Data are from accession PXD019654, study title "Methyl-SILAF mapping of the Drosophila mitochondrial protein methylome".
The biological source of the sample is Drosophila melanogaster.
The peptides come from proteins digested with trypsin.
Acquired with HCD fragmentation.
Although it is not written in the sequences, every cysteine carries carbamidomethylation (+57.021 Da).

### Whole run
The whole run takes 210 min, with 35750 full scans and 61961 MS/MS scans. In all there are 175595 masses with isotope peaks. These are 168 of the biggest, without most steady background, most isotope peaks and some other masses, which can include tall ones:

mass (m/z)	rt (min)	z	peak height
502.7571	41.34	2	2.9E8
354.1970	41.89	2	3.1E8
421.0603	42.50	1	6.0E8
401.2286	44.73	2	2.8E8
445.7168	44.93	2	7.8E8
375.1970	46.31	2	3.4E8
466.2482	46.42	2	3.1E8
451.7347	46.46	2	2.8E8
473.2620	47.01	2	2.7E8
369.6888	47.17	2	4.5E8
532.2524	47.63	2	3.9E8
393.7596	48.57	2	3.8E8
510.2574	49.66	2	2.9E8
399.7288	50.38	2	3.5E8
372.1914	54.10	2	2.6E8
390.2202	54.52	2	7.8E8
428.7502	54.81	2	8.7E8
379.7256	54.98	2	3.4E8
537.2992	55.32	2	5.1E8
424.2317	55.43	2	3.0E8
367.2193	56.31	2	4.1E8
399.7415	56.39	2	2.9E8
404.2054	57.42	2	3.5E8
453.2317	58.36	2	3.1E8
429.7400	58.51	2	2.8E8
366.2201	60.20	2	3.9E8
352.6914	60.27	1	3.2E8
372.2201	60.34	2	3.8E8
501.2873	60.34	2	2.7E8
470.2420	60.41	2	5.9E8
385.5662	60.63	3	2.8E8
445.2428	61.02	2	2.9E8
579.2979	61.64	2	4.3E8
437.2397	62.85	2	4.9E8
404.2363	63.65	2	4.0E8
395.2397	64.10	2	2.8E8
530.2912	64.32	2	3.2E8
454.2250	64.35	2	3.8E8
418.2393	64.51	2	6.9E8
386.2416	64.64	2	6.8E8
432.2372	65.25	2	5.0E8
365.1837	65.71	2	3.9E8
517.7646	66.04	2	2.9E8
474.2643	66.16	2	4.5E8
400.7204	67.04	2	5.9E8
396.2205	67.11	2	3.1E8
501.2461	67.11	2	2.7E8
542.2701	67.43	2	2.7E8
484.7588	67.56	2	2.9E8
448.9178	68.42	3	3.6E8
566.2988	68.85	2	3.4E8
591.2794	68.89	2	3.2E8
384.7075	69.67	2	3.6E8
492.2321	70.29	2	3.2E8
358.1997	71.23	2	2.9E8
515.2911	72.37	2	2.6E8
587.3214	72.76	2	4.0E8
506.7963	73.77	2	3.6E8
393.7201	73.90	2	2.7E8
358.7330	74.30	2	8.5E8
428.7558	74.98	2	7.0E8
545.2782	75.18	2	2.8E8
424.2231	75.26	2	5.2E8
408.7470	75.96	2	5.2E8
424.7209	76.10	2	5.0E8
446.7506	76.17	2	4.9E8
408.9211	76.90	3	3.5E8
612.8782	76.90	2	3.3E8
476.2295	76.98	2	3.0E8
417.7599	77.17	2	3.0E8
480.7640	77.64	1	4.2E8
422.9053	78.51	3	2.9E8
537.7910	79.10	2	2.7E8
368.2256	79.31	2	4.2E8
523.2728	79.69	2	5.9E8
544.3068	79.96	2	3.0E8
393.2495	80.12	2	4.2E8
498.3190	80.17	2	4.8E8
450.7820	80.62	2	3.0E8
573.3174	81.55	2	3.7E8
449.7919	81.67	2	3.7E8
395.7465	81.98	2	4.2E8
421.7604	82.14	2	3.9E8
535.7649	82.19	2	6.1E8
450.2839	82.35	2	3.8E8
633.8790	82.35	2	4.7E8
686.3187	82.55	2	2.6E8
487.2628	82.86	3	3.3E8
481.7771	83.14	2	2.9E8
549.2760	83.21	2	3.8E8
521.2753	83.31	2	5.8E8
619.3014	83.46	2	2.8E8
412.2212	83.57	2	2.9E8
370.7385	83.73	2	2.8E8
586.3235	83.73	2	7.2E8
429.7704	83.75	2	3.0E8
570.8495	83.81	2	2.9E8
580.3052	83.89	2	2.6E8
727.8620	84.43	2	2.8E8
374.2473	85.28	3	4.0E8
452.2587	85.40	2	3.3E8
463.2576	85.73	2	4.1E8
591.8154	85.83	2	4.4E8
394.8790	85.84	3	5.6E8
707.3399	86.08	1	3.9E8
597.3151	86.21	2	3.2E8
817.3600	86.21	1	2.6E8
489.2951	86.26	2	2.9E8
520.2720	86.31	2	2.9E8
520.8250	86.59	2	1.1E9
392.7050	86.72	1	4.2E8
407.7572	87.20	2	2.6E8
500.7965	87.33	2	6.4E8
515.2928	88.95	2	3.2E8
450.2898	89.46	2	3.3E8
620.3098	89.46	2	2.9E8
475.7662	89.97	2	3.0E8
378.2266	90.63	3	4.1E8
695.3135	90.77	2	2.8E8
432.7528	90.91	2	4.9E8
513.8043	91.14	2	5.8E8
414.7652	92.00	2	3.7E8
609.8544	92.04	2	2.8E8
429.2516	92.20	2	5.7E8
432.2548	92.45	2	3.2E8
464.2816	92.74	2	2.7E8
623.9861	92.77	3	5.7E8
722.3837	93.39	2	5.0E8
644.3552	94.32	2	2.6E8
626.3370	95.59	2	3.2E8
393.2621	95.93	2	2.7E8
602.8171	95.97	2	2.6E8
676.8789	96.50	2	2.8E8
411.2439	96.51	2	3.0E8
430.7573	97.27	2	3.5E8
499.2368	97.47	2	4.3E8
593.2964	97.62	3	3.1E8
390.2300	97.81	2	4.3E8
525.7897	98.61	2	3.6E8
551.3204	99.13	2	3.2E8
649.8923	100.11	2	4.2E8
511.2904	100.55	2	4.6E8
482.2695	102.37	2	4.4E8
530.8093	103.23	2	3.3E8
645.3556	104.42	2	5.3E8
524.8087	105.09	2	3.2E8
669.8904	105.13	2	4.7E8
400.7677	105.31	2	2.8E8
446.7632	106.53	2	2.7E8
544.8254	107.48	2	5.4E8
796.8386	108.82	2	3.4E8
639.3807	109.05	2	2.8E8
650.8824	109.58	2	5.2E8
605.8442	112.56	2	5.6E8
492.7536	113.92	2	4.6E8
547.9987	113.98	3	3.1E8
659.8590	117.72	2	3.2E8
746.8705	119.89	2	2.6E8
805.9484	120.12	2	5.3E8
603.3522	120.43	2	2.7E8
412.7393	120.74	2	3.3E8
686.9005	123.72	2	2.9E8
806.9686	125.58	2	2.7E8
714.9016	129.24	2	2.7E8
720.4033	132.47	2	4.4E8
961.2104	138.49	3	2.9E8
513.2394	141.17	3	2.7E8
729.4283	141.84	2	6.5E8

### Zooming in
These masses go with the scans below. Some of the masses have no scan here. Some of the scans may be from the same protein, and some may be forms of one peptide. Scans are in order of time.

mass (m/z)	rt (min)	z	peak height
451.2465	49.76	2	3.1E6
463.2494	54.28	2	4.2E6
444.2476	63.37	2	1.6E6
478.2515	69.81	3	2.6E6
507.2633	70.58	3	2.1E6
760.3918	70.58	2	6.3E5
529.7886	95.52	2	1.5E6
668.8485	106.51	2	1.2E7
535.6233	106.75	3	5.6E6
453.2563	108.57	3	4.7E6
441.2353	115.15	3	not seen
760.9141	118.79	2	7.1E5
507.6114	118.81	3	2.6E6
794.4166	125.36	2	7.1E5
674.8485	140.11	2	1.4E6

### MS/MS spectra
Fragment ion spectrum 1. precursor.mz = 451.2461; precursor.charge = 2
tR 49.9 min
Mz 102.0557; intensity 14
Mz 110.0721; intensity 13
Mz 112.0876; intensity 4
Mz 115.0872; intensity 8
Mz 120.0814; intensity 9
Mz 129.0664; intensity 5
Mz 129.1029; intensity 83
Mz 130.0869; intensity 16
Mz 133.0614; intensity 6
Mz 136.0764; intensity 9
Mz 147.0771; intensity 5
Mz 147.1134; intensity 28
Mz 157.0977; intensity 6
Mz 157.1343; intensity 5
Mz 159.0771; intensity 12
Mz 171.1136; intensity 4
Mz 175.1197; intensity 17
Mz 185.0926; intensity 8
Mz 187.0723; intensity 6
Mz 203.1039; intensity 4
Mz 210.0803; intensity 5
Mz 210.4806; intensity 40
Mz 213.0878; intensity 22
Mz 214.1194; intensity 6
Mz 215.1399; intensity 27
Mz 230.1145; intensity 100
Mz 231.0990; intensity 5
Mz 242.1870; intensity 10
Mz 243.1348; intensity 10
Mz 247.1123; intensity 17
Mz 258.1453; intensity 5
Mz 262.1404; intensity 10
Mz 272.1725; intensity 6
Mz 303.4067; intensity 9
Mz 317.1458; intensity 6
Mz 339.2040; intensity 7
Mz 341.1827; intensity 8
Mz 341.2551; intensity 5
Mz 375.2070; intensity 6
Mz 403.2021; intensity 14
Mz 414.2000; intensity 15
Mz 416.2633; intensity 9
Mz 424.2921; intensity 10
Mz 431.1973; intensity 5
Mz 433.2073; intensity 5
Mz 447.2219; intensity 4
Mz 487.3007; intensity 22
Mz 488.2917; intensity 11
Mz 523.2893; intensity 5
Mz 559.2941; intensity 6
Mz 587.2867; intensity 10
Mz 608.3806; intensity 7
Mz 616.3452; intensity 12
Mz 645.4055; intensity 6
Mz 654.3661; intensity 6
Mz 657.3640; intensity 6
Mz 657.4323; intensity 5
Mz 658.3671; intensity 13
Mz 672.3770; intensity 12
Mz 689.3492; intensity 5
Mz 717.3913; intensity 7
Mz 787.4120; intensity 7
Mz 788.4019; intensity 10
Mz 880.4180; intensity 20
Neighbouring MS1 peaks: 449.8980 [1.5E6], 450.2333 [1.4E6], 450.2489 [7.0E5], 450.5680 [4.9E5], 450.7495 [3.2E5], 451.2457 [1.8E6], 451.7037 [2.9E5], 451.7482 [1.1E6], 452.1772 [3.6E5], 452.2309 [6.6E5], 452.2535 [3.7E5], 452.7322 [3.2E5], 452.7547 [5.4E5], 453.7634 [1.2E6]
Likeliest peptide: IKVM(ox)PSPN
ID confidence: firm, 99%
Also possible: none
From: GM14349p (anon-WO0153538.36, Q9VAC1)
Peak identities: y1 at 133.0614 | y2-NH3 at 213.0878 | y2 at 230.1145 | b2 at 242.1870 | y3 at 317.1458 | b3 at 341.2551 | internal-KVM(ox) at 375.2070 | y4 at 414.2000 | b4-CH4SO at 424.2921 | internal-VM(ox)PS at 431.1973 | b4 at 488.2917 | b6-CH4SO at 608.3806 | b6-H2O at 654.3661 | b6 at 672.3770 | y7 at 788.4019

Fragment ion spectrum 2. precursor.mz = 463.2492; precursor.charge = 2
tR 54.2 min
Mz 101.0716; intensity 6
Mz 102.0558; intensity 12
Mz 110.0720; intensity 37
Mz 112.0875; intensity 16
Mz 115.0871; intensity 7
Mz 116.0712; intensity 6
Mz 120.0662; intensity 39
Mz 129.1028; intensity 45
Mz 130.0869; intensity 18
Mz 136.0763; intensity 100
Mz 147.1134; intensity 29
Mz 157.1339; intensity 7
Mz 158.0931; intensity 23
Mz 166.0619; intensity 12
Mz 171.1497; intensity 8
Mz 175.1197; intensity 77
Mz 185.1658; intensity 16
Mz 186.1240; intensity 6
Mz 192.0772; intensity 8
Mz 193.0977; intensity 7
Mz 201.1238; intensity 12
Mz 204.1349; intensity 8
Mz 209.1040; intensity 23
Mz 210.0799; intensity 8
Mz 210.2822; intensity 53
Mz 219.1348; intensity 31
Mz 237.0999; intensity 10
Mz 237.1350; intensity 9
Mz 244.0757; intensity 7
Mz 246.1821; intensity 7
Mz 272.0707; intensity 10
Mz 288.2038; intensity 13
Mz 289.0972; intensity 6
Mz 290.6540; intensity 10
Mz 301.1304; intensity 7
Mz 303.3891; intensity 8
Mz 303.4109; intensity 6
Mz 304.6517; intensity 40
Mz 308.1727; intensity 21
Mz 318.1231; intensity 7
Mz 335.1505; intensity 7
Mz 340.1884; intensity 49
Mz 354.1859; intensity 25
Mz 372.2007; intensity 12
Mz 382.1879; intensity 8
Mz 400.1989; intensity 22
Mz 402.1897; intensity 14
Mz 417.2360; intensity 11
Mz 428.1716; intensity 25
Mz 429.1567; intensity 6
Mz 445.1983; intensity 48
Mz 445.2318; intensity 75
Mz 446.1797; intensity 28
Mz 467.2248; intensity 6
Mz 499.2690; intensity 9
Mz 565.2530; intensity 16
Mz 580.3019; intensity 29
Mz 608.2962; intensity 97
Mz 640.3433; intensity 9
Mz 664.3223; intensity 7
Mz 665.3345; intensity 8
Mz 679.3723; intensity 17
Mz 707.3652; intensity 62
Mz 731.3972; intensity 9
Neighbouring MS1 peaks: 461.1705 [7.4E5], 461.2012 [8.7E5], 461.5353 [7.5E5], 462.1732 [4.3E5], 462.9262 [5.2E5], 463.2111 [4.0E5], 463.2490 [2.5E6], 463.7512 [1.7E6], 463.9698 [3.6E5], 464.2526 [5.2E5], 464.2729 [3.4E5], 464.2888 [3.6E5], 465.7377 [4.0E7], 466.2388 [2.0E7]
Likeliest peptide: AHVHYVVT
ID confidence: firm, 99%
Also possible: none
From: GM14349p (anon-WO0153538.36, Q9VAC1)
Peak identities: y1-H2O at 102.0558 | imm(H) at 110.0720 | y1 at 120.0662 | imm(Y) at 136.0763 | y2-H2O at 201.1238 | b2 at 209.1040 | y2 at 219.1348 | internal-HV at 237.1350 | internal-HY at 301.1304 | b5++ at 304.6517 | b3 at 308.1727 | b6++ at 354.1859 | internal-VHY at 400.1989 | a4 at 417.2360 | b4 at 445.2318 | internal-VHYV at 499.2690 | a5 at 580.3019 | b5 at 608.2962 | a6 at 679.3723 | b6 at 707.3652

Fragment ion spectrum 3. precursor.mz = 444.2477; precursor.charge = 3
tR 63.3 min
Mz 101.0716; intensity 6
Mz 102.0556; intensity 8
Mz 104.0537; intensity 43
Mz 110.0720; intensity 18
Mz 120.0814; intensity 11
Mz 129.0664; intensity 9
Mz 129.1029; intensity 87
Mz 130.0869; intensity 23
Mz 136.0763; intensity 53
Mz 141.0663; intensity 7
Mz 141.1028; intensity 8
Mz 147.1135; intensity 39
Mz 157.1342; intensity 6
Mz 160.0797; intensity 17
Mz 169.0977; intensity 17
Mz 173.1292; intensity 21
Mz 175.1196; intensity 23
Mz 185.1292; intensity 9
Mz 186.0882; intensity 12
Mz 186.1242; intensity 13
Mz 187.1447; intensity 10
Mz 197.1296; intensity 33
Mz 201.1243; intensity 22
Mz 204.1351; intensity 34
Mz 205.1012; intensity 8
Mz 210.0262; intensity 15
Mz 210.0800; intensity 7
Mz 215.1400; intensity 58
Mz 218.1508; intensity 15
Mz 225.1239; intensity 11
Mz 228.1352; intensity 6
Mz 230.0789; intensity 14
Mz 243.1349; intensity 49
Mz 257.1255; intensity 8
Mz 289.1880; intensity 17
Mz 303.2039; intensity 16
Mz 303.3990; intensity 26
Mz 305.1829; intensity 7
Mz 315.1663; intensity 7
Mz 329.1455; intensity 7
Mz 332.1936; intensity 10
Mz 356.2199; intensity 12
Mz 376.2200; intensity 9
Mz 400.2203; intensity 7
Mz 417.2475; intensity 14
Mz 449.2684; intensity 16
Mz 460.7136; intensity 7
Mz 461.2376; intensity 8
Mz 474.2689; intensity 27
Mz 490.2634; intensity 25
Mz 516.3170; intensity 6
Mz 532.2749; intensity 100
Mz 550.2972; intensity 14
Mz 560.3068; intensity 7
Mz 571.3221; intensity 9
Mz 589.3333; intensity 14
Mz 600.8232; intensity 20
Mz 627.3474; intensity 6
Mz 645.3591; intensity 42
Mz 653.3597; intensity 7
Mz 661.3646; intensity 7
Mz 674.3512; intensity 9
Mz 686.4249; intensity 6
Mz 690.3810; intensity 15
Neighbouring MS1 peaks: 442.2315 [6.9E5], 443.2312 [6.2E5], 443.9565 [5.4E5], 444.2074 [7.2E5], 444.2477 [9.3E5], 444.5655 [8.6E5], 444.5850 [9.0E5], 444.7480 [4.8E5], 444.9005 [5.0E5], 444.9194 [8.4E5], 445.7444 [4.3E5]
Likeliest peptide: no confident match

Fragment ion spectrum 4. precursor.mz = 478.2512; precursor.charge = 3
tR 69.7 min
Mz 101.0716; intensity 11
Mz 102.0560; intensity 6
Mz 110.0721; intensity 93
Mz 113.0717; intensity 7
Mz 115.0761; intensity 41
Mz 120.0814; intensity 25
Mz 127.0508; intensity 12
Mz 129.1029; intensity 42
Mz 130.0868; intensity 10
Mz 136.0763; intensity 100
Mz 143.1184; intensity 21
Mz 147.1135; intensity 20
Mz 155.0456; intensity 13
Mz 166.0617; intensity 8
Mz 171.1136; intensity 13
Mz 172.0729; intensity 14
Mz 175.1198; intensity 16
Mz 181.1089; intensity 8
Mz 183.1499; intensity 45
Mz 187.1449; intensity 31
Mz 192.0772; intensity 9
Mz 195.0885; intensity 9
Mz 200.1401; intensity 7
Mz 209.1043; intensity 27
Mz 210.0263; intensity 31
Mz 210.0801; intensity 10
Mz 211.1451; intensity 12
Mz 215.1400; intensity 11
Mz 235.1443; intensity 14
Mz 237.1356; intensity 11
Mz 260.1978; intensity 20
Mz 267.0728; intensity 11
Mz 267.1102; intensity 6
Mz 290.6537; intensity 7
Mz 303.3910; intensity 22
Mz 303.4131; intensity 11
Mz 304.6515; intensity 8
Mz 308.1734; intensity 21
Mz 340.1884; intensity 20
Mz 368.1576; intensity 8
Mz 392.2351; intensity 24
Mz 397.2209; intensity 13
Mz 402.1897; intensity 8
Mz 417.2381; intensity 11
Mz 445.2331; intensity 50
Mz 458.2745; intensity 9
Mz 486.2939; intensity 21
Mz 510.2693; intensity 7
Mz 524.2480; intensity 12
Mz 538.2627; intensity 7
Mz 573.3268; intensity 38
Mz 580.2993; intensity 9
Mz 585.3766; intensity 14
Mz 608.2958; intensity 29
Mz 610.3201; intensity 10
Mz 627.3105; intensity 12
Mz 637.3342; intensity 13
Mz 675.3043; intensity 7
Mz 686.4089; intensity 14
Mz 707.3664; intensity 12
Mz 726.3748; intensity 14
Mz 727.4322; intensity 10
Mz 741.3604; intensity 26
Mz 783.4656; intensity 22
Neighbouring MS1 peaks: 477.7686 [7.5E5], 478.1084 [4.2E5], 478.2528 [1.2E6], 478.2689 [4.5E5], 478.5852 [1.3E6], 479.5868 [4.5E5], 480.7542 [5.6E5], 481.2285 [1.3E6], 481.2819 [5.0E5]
Relative to scan 2, this peptide measures about 507.25 Da heavier. The peaks in common include that scan's b2, b3, b4, b5, b5++ and b6. Shifted by that mass: scan 2's y1 to 627.3105 (y6 here), y2 to 726.3748 (y7 here).
Likeliest peptide: AHVHYVVTEHGIA
ID confidence: firm, 99%
Also possible: none
From: GM14349p (anon-WO0153538.36, Q9VAC1)
Peak identities: imm(E) at 102.0560 | imm(H) at 110.0721 | imm(Y) at 136.0763 | a2 at 181.1089 | b2 at 209.1043 | b5++ at 304.6515 | b3 at 308.1734 | internal-TEH at 368.1576 | y4 at 397.2209 | a4 at 417.2381 | b4 at 445.2331 | a5 at 580.2993 | b5 at 608.2958 | y6 at 627.3105 | b6 at 707.3664 | y7 at 726.3748

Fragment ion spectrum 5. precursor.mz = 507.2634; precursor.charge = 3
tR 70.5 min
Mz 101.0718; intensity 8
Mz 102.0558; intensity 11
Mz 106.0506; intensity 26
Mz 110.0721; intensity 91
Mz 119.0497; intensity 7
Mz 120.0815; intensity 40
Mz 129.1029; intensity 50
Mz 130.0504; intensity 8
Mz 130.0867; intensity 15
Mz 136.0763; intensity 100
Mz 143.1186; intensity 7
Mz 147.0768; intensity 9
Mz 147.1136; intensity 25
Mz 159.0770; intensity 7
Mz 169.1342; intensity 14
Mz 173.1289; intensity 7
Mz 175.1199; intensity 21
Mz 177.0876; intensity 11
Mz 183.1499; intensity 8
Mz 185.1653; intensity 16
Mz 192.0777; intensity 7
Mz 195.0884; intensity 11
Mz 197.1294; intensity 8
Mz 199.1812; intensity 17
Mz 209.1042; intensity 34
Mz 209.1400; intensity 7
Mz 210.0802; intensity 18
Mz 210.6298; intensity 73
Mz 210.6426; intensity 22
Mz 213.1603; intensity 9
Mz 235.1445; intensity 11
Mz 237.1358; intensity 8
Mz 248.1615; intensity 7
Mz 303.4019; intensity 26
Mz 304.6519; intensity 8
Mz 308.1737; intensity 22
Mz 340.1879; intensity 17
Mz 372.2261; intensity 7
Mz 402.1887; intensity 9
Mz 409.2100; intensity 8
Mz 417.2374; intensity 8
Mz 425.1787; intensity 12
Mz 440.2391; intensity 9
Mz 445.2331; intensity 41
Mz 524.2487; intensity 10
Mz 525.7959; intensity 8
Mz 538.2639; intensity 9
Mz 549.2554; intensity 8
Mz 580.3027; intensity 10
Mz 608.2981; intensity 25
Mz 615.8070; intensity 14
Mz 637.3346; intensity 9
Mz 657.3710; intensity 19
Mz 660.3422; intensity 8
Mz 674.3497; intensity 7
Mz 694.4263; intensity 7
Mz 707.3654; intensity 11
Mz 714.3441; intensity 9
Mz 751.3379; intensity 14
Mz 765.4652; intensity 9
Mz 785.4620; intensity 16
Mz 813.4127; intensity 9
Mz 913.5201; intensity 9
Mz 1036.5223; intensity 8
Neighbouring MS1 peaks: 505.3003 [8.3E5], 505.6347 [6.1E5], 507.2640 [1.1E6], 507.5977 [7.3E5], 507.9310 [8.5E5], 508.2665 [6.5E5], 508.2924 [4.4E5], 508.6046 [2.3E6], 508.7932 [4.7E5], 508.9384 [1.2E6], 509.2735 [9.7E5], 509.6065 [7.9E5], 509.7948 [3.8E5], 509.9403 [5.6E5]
Relative to scan 4, this peptide measures about 87.04 Da heavier. The peaks in common include scan 4's b2, b3, b4, b5, b5++ and b6. Shifted by that mass: scan 4's y6 to 714.3441 (y7 here), y7 to 813.4127 (y8 here).
Likeliest peptide: AHVHYVVTEHGIAS
ID confidence: firm, 99%
Also possible: none
From: GM14349p (anon-WO0153538.36, Q9VAC1)
Peak identities: imm(E) at 102.0558 | y1 at 106.0506 | imm(H) at 110.0721 | imm(Y) at 136.0763 | y2-H2O at 159.0770 | y2 at 177.0876 | b2 at 209.1042 | b5++ at 304.6519 | b3 at 308.1737 | a4 at 417.2374 | internal-TEHG at 425.1787 | b4 at 445.2331 | a5 at 580.3027 | b5 at 608.2981 | b11++ at 615.8070 | b6 at 707.3654 | y7 at 714.3441 | y8 at 813.4127 | b9 at 1036.5223

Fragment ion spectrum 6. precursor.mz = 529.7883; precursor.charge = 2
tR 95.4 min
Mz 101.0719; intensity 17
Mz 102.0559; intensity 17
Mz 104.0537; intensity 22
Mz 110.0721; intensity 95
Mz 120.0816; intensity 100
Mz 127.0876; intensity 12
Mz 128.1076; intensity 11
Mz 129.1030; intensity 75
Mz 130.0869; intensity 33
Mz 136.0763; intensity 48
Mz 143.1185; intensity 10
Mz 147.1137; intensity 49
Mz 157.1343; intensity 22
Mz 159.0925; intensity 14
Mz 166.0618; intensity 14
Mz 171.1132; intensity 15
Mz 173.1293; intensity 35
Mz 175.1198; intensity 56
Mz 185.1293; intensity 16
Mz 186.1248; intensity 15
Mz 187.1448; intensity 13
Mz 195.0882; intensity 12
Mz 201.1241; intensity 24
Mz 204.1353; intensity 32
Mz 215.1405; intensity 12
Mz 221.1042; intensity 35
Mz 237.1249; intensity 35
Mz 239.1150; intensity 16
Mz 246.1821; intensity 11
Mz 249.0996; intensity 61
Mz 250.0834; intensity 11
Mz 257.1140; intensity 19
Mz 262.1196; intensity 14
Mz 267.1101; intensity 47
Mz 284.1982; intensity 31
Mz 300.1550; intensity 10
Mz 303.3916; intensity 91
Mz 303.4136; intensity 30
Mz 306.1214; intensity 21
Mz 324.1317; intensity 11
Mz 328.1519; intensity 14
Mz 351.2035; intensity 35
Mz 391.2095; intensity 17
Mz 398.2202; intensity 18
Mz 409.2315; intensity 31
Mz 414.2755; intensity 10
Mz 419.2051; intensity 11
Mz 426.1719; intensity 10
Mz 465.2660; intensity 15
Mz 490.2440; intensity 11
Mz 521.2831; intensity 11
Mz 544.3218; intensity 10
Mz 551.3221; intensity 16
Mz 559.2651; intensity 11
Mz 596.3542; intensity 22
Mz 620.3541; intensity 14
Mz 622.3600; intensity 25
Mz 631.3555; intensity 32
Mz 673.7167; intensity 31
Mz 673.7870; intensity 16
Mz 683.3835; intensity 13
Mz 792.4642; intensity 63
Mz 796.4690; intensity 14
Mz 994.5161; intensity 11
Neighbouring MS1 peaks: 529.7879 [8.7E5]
Likeliest peptide: EHGIASLFGK
ID confidence: firm, 99%
Also possible: none
From: GM14349p (anon-WO0153538.36, Q9VAC1)
Peak identities: a1 at 102.0559 | imm(H) at 110.0721 | imm(F) at 120.0816 | y1-H2O at 129.1030 | y1-NH3 at 130.0869 | y1 at 147.1137 | y2-H2O at 186.1248 | y2 at 204.1353 | a2 at 239.1150 | b2-H2O at 249.0996 | b2 at 267.1101 | b3-H2O at 306.1214 | b3 at 324.1317 | y3 at 351.2035 | b4-H2O at 419.2051 | y9++ at 465.2660 | b5-H2O at 490.2440 | y5 at 551.3221 | y6 at 622.3600 | y8 at 792.4642

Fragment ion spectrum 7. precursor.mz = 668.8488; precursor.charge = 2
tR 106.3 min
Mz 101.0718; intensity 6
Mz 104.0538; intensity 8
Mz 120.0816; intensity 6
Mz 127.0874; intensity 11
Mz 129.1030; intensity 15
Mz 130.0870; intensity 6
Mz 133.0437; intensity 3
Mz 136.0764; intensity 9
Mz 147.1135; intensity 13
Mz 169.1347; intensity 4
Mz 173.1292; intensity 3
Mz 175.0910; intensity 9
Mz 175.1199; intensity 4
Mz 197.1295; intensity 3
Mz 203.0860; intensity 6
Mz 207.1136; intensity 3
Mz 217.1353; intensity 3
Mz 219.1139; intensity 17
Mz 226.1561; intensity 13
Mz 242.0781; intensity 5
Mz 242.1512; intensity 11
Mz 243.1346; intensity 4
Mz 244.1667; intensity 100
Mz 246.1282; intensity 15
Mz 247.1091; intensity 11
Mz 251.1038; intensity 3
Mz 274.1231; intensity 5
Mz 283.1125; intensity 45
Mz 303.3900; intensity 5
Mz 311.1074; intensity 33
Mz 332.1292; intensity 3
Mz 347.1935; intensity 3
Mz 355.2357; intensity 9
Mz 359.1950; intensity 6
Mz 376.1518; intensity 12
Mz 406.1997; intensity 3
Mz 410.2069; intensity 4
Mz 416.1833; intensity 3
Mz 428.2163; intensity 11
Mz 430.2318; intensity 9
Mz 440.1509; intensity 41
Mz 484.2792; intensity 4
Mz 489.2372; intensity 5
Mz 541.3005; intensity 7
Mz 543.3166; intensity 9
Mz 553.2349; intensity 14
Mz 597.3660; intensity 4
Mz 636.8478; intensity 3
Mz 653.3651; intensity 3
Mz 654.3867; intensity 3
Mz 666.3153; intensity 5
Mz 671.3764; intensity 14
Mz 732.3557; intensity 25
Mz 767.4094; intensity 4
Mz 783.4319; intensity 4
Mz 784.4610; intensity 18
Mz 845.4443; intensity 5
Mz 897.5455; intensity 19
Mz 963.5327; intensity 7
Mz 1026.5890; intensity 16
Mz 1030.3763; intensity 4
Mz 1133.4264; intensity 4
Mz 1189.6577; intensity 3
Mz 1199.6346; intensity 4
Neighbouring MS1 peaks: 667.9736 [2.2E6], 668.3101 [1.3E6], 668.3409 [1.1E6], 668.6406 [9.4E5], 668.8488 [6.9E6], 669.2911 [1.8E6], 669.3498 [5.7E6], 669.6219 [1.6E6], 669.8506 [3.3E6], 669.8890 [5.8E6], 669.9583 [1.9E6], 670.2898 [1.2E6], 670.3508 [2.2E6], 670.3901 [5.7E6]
Likeliest peptide: M(ox)YELIQIADPK
ID confidence: firm, 99%
Also possible: none
From: GM14349p (anon-WO0153538.36, Q9VAC1)
Peak identities: imm(Q) at 101.0718 | imm(M) at 104.0538 | y1-H2O at 129.1030 | y1-NH3 at 130.0870 | imm(Y) at 136.0764 | y1 at 147.1135 | y2-H2O at 226.1561 | internal-IQ at 242.1512 | internal-EL at 243.1346 | y2 at 244.1667 | b2-CH4SO at 247.1091 | a2 at 283.1125 | b2 at 311.1074 | internal-LIQ at 355.2357 | y3 at 359.1950 | b3-CH4SO at 376.1518 | internal-YEL at 406.1997 | internal-QIAD at 428.2163 | y4 at 430.2318 | b3 at 440.1509 | internal-ELIQ at 484.2792 | b4-CH4SO at 489.2372 | y5 at 543.3166 | b4 at 553.2349 | precursor-CH4SO++ at 636.8478 | y6-H2O at 653.3651 | b5 at 666.3153 | y6 at 671.3764 | y7 at 784.4610 | y8 at 897.5455 | y9 at 1026.5890 | y10 at 1189.6577

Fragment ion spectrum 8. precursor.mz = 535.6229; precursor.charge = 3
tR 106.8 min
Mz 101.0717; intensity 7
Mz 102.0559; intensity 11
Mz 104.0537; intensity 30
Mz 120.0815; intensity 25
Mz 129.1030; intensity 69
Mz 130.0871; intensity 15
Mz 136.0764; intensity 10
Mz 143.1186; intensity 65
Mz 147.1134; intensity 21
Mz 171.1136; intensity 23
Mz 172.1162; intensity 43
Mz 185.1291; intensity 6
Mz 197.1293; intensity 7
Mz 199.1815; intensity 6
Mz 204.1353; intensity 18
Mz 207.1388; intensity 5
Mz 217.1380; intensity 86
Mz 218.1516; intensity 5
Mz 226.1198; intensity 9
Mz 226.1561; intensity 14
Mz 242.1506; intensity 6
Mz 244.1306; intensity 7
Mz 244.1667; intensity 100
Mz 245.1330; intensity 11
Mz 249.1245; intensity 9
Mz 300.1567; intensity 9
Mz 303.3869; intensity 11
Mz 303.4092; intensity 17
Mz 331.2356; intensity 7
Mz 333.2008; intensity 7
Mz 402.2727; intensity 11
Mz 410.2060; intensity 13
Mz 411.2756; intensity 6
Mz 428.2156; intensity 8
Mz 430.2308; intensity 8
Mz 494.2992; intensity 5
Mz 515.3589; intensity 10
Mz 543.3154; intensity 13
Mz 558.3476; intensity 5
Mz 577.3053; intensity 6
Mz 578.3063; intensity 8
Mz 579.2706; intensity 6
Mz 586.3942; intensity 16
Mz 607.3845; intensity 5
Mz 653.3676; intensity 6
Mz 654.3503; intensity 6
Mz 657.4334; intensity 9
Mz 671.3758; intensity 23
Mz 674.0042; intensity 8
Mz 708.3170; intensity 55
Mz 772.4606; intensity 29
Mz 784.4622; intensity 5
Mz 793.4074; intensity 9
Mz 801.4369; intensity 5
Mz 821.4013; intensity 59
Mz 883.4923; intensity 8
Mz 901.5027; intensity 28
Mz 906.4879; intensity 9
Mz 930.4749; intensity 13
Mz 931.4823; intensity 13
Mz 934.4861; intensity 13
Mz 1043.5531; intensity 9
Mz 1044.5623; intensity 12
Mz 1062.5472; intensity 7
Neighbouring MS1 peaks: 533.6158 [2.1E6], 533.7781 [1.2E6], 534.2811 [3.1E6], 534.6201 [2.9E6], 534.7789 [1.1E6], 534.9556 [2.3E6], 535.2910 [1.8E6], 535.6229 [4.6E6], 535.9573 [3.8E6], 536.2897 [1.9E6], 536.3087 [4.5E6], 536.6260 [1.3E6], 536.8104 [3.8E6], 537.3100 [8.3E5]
Against scan 7, this peptide measures about 268.16 Da heavier. Shared peaks include that scan's y1, y2, y4, y5, y6 and y7. Moved by the same mass: scan 7's b2 to 579.2706 (b4 here), b3 to 708.3170 (b5 here), b4 to 821.4013 (b6 here), b5 to 934.4861 (b7 here).
Likeliest peptide: QRMYELIQIADPK
ID confidence: firm, 99%
Also possible: none
From: GM14349p (anon-WO0153538.36, Q9VAC1)
Peak identities: a1 at 101.0717 | imm(E) at 102.0559 | imm(M) at 104.0537 | y1-H2O at 129.1030 | y1-NH3 at 130.0871 | imm(Y) at 136.0764 | y1 at 147.1134 | y2-H2O at 226.1561 | y2 at 244.1667 | internal-IAD at 300.1567 | internal-QIAD at 428.2156 | y4 at 430.2308 | y5 at 543.3154 | b4 at 579.2706 | y6-H2O at 653.3676 | y6-NH3 at 654.3503 | y6 at 671.3758 | b5 at 708.3170 | y7 at 784.4622 | a6 at 793.4074 | b6 at 821.4013 | a7 at 906.4879 | b7 at 934.4861 | b8 at 1062.5472

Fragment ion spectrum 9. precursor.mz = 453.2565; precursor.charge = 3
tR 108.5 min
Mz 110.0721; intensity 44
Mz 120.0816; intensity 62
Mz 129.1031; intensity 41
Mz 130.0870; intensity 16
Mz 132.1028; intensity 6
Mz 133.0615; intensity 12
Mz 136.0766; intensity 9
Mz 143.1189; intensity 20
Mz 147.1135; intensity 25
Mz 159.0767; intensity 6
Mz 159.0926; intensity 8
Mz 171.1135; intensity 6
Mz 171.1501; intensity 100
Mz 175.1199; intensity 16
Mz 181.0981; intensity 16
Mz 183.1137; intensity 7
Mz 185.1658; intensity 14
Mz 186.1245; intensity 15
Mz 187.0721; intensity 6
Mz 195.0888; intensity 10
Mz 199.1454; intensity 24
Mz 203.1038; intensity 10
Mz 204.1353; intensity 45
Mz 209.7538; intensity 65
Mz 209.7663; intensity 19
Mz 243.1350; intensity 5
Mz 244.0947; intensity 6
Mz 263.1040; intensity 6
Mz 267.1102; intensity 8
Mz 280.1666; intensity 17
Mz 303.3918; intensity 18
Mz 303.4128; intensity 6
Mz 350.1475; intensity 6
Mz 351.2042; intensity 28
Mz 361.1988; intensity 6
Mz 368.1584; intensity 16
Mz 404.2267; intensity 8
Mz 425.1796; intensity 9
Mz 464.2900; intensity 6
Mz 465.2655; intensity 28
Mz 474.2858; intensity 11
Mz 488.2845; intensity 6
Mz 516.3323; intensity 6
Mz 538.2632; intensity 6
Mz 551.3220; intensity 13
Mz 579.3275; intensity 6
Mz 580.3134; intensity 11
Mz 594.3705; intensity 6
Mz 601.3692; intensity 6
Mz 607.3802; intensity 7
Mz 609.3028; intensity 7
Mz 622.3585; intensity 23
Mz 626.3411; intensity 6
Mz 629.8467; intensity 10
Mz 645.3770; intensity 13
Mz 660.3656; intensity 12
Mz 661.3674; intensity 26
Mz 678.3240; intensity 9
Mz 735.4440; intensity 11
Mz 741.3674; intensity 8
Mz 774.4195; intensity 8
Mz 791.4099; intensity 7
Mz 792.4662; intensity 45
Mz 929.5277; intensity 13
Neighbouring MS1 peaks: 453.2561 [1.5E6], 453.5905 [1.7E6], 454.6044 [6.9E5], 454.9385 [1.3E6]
Against scan 6, this peptide measures about 299.19 Da heavier. The peaks in common include scan 6's y1, y2, y3, y5, y6, y8 and y9++.
Likeliest peptide: VVTEHGIASLFGK
ID confidence: firm, 99%
Also possible: none
From: GM14349p (anon-WO0153538.36, Q9VAC1)
Peak identities: imm(H) at 110.0721 | imm(F) at 120.0816 | y1-H2O at 129.1031 | y1-NH3 at 130.0870 | internal-GI-CO at 143.1189 | y1 at 147.1135 | internal-AS at 159.0767 | internal-GI at 171.1135 | a2 at 171.1501 | y2-H2O at 186.1245 | internal-HG at 195.0888 | b2 at 199.1454 | y2 at 204.1353 | internal-EH at 267.1102 | internal-TEH-H2O at 350.1475 | y3 at 351.2042 | internal-TEH at 368.1584 | b8++ at 404.2267 | internal-TEHG at 425.1796 | y4 at 464.2900 | y9++ at 465.2655 | y5 at 551.3220 | y11++ at 580.3134 | y6 at 622.3585 | y12++ at 629.8467 | y7 at 735.4440 | y8 at 792.4662 | y9 at 929.5277

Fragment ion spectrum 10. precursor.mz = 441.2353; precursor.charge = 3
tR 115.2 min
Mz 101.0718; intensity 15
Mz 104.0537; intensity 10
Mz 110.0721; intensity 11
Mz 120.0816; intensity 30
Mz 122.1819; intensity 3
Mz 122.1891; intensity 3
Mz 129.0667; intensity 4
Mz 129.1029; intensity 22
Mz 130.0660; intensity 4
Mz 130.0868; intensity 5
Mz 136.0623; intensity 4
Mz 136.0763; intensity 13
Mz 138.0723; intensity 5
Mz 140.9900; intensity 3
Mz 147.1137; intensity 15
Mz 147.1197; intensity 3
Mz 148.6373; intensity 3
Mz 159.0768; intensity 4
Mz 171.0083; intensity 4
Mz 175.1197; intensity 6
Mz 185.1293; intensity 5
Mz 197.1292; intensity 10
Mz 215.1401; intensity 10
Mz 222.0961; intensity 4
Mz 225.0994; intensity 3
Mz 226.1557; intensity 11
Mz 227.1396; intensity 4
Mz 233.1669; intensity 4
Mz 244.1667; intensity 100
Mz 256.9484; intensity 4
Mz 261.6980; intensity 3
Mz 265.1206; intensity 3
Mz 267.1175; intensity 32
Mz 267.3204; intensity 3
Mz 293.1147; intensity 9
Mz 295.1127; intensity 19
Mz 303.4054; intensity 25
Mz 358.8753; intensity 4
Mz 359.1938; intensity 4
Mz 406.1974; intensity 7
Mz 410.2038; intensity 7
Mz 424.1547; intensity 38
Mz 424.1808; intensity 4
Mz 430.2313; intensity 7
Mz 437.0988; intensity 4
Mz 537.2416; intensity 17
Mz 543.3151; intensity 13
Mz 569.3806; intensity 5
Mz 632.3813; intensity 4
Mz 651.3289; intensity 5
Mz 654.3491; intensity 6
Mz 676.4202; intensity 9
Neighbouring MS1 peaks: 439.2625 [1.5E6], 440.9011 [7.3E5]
Likeliest peptide: MYELIQIADPK via the M+1 peak
ID confidence: firm, 99%
Also possible: none
From: GM14349p (anon-WO0153538.36, Q9VAC1)
Peak identities: imm(Q) at 101.0718 | imm(M) at 104.0537 | y1-H2O at 129.1029 | y1-NH3 at 130.0868 | imm(Y) at 136.0763 | y1 at 147.1137 | internal-IA at 185.1293 | y2-H2O at 226.1557 | y2-NH3 at 227.1396 | y2 at 244.1667 | internal-YE-CO at 265.1206 | a2 at 267.1175 | internal-YE at 293.1147 | b2 at 295.1127 | y3 at 359.1938 | internal-YEL at 406.1974 | b3 at 424.1547 | y4 at 430.2313 | b4 at 537.2416 | y5 at 543.3151 | y6-NH3 at 654.3491

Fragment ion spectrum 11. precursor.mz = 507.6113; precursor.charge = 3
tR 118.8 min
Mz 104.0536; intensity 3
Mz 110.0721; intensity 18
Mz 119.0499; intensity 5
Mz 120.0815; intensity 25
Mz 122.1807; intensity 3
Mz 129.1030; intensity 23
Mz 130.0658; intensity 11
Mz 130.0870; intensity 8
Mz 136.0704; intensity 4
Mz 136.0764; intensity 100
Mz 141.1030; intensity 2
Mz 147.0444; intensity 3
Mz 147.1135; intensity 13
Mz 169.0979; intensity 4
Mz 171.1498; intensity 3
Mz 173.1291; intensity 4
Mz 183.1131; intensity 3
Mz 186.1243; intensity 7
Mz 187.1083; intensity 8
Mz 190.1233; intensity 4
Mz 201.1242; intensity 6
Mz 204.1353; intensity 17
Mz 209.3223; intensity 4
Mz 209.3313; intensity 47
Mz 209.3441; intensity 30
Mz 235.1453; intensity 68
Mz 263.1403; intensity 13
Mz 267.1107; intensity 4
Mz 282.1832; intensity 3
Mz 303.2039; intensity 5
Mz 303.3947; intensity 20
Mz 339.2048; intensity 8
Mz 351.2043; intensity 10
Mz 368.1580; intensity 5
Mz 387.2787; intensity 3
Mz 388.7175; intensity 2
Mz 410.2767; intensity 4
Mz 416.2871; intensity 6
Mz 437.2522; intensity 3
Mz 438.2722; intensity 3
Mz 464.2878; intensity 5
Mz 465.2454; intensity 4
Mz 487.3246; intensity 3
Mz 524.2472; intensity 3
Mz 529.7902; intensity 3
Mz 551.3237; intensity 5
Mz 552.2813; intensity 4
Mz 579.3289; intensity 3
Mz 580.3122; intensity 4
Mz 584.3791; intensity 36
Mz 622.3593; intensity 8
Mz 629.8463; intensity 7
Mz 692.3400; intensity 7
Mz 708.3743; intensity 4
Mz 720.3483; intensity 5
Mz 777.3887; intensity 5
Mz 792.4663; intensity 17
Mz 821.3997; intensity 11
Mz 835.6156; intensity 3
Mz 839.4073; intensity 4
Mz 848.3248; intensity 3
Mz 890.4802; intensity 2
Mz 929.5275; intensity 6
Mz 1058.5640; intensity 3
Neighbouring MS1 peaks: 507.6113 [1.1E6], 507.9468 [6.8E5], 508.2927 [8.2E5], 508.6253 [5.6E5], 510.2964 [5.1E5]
Against scan 9, this peptide measures about 163.06 Da heavier. Recurring here: that scan's y3, y4, y5, y6, y8, y9, y11++ and y12++.
Likeliest peptide: YVVTEHGIASLFGK
ID confidence: firm, 99%
Also possible: none
From: GM14349p (anon-WO0153538.36, Q9VAC1)
Peak identities: imm(H) at 110.0721 | imm(F) at 120.0815 | y1-H2O at 129.1030 | y1-NH3 at 130.0870 | imm(Y) at 136.0764 | y1 at 147.1135 | internal-VT-CO at 173.1291 | internal-VT-H2O at 183.1131 | y2-H2O at 186.1243 | y2-NH3 at 187.1083 | internal-VT at 201.1242 | y2 at 204.1353 | a2 at 235.1453 | b2 at 263.1403 | internal-EH at 267.1107 | y3 at 351.2043 | internal-TEH at 368.1580 | y4 at 464.2878 | y10++ at 529.7902 | y5 at 551.3237 | y11++ at 580.3122 | y6 at 622.3593 | y12++ at 629.8463 | y8 at 792.4663 | y9 at 929.5275 | y10 at 1058.5640

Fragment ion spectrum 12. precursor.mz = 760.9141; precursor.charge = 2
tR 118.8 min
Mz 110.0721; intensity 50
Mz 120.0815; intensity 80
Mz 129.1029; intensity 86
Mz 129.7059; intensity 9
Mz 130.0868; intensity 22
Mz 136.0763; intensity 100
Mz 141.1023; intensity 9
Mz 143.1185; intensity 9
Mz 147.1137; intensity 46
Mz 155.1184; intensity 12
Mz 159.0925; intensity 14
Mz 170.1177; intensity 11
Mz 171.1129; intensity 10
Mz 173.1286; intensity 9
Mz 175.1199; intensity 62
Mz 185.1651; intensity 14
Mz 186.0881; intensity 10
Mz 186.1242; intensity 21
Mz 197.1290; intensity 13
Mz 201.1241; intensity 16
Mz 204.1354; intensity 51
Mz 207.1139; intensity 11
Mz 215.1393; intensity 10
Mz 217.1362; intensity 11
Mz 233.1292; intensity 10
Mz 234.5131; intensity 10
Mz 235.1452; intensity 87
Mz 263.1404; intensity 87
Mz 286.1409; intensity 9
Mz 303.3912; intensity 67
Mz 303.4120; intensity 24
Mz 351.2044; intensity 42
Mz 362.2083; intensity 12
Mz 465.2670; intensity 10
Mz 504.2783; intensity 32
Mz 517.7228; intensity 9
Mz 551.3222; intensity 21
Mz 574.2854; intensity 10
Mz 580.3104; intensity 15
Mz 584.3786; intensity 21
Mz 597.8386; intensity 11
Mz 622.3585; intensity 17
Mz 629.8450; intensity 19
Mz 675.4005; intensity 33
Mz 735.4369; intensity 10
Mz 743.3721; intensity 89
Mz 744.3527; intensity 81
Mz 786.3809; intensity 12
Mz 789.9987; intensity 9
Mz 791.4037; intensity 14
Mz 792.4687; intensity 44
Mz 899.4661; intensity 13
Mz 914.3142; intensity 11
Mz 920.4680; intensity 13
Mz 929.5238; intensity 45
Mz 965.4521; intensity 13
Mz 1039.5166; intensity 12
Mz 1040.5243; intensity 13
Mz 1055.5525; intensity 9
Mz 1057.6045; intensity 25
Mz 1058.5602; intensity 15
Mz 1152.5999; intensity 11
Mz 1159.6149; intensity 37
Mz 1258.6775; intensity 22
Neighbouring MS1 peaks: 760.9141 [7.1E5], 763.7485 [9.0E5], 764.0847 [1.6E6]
Same neutral mass as scan 11, at another charge and at about the same time. Recurring here: that scan's y3, y5, y6, y8, y9, y10, y11++ and y12++.
Likeliest peptide: YVVTEHGIASLFGK
ID confidence: firm, 99%
Also possible: none
From: GM14349p (anon-WO0153538.36, Q9VAC1)
Peak identities: imm(H) at 110.0721 | imm(F) at 120.0815 | y1-H2O at 129.1029 | y1-NH3 at 130.0868 | imm(Y) at 136.0763 | internal-GI-CO at 143.1185 | y1 at 147.1137 | internal-GI at 171.1129 | internal-VT-CO at 173.1286 | y2-H2O at 186.1242 | internal-VT at 201.1241 | y2 at 204.1354 | a2 at 235.1452 | b2 at 263.1404 | y3 at 351.2044 | b3 at 362.2083 | y9++ at 465.2670 | y5 at 551.3222 | b5-H2O at 574.2854 | y11++ at 580.3104 | y6 at 622.3585 | y12++ at 629.8450 | y7 at 735.4369 | b7 at 786.3809 | y8 at 792.4687 | b8 at 899.4661 | y9 at 929.5238 | b10-H2O at 1039.5166 | b10-H2O isotope at 1040.5243 | y10 at 1058.5602 | b11-H2O at 1152.5999 | y11 at 1159.6149 | y12 at 1258.6775

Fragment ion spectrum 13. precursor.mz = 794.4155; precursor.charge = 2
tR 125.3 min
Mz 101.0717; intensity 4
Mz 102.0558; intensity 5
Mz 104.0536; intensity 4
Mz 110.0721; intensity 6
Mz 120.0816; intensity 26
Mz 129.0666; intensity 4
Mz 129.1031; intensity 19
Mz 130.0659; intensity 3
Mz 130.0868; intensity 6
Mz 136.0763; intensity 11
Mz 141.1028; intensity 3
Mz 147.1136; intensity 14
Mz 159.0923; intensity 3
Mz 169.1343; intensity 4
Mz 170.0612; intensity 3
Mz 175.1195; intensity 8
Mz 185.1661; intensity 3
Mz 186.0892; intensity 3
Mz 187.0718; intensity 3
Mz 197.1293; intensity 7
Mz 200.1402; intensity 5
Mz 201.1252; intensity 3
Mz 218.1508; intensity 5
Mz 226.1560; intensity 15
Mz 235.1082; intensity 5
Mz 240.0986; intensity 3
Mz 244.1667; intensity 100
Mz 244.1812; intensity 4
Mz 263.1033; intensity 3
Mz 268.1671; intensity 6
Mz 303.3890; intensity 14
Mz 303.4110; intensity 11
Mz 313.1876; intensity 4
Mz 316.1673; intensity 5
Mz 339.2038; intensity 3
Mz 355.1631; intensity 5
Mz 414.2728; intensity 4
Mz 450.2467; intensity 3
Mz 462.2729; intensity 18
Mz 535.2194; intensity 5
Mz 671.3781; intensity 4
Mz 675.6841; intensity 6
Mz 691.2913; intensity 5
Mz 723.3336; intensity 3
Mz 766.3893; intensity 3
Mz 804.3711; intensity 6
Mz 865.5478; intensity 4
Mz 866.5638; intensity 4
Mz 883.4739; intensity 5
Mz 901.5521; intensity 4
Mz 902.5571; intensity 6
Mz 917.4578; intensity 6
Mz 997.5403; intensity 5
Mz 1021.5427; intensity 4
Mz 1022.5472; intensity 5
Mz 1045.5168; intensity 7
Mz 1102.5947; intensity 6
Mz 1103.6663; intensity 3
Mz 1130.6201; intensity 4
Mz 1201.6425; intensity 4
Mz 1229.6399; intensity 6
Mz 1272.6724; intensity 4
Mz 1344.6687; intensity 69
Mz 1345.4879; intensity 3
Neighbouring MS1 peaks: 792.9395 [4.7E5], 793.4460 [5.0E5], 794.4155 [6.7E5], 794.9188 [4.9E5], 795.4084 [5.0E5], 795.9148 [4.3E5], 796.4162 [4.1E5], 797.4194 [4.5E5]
Against scan 8, this peptide measures about 17.03 Da lighter. Shared peaks include that scan's y1, y2 and y6. Shifted by that mass: that scan's b5 to 691.2913, b6 to 804.3711, b7 to 917.4578, b8 to 1045.5168.
Likeliest peptide: (pyro)-QRMYELIQIADPK
ID confidence: firm, 99%
Also possible: none
From: GM14349p (anon-WO0153538.36, Q9VAC1)
Peak identities: imm(Q) at 101.0717 | imm(E) at 102.0558 | imm(M) at 104.0536 | y1-H2O at 129.1031 | y1-NH3 at 130.0868 | imm(Y) at 136.0763 | y1 at 147.1136 | internal-AD at 187.0718 | y2-H2O at 226.1560 | y2 at 244.1667 | internal-QIA at 313.1876 | y6 at 671.3781 | b5 at 691.2913 | b6 at 804.3711 | b7 at 917.4578 | b8 at 1045.5168 | a10 at 1201.6425 | b10 at 1229.6399 | b11 at 1344.6687

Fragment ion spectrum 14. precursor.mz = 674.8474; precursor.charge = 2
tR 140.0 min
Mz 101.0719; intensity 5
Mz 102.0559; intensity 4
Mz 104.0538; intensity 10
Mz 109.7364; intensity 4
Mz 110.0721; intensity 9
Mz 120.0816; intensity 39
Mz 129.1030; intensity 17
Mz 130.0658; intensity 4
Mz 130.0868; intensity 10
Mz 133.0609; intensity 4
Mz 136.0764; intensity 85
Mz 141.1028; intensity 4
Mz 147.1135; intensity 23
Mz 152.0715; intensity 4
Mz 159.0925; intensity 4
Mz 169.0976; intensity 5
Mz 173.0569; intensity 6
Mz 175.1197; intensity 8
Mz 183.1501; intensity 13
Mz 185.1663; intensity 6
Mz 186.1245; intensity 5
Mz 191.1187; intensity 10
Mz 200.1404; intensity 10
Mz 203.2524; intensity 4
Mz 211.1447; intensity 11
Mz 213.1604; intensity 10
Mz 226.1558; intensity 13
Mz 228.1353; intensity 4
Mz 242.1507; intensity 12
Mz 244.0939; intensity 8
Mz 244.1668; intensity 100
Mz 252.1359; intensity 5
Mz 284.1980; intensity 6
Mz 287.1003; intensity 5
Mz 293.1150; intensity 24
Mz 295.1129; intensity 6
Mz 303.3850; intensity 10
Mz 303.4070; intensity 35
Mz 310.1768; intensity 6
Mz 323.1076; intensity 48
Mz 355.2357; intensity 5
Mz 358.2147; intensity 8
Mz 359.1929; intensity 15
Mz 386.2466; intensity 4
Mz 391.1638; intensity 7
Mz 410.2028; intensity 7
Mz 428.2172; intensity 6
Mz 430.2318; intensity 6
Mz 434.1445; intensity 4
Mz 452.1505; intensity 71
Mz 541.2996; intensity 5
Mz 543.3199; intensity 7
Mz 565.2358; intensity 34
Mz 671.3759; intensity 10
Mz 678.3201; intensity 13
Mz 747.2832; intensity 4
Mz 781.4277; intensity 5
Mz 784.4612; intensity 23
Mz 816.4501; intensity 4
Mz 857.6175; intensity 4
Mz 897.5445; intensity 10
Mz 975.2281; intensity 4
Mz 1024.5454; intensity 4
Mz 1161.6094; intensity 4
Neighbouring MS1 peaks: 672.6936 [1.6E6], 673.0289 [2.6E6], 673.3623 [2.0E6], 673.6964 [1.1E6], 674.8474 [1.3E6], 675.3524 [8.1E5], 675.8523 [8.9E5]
Against scan 7, the neutral mass is about 12.00 Da heavier. The peaks in common include scan 7's y1, y2, y3, y4, y5, y6, y7 and y8. Shifted by that mass: that scan's b2 to 323.1076, b3 to 452.1505, b4 to 565.2358, b5 to 678.3201.
Likeliest peptide: (fo)-MYELIQIADPK
ID confidence: good, 90%
Also possible: none
From: GM14349p (anon-WO0153538.36, Q9VAC1)
Peak identities: imm(Q) at 101.0719 | imm(E) at 102.0559 | imm(M) at 104.0538 | y1-H2O at 129.1030 | y1-NH3 at 130.0868 | imm(Y) at 136.0764 | y1 at 147.1135 | y2-H2O at 226.1558 | internal-IQ at 242.1507 | y2 at 244.1668 | internal-YE at 293.1150 | a2 at 295.1129 | b2 at 323.1076 | internal-LIQ at 355.2357 | y3 at 359.1929 | internal-QIAD at 428.2172 | y4 at 430.2318 | b3-H2O at 434.1445 | b3 at 452.1505 | y5 at 543.3199 | b4 at 565.2358 | y6 at 671.3759 | b5 at 678.3201 | y7 at 784.4612 | y8 at 897.5445

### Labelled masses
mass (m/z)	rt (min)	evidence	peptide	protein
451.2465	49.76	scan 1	IKVM(ox)PSPN	GM14349p (Q9VAC1)
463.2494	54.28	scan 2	AHVHYVVT	GM14349p (Q9VAC1)
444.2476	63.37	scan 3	no label	-
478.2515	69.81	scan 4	AHVHYVVTEHGIA	GM14349p (Q9VAC1)
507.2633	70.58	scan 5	AHVHYVVTEHGIAS	GM14349p (Q9VAC1)
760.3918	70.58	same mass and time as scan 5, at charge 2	AHVHYVVTEHGIAS	GM14349p (Q9VAC1)
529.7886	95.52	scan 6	EHGIASLFGK	GM14349p (Q9VAC1)
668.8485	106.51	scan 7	M(ox)YELIQIADPK	GM14349p (Q9VAC1)
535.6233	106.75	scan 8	QRMYELIQIADPK	GM14349p (Q9VAC1)
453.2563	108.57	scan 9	VVTEHGIASLFGK	GM14349p (Q9VAC1)
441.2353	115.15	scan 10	MYELIQIADPK via the M+1 peak	GM14349p (Q9VAC1)
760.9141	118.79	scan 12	YVVTEHGIASLFGK	GM14349p (Q9VAC1)
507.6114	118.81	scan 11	YVVTEHGIASLFGK	GM14349p (Q9VAC1)
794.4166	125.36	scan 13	(pyro)-QRMYELIQIADPK	GM14349p (Q9VAC1)
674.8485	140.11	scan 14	(fo)-MYELIQIADPK	GM14349p (Q9VAC1)

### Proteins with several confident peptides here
- Scans 1, 2, 4, 5, 6, 7, 8, 9, 10, 11, 12, 13 and 14: 9 peptides of GM14349p (anon-WO0153538.36, Q9VAC1). These scans cover residues 424-441, 445-457 and 470-477 of its 477 residues.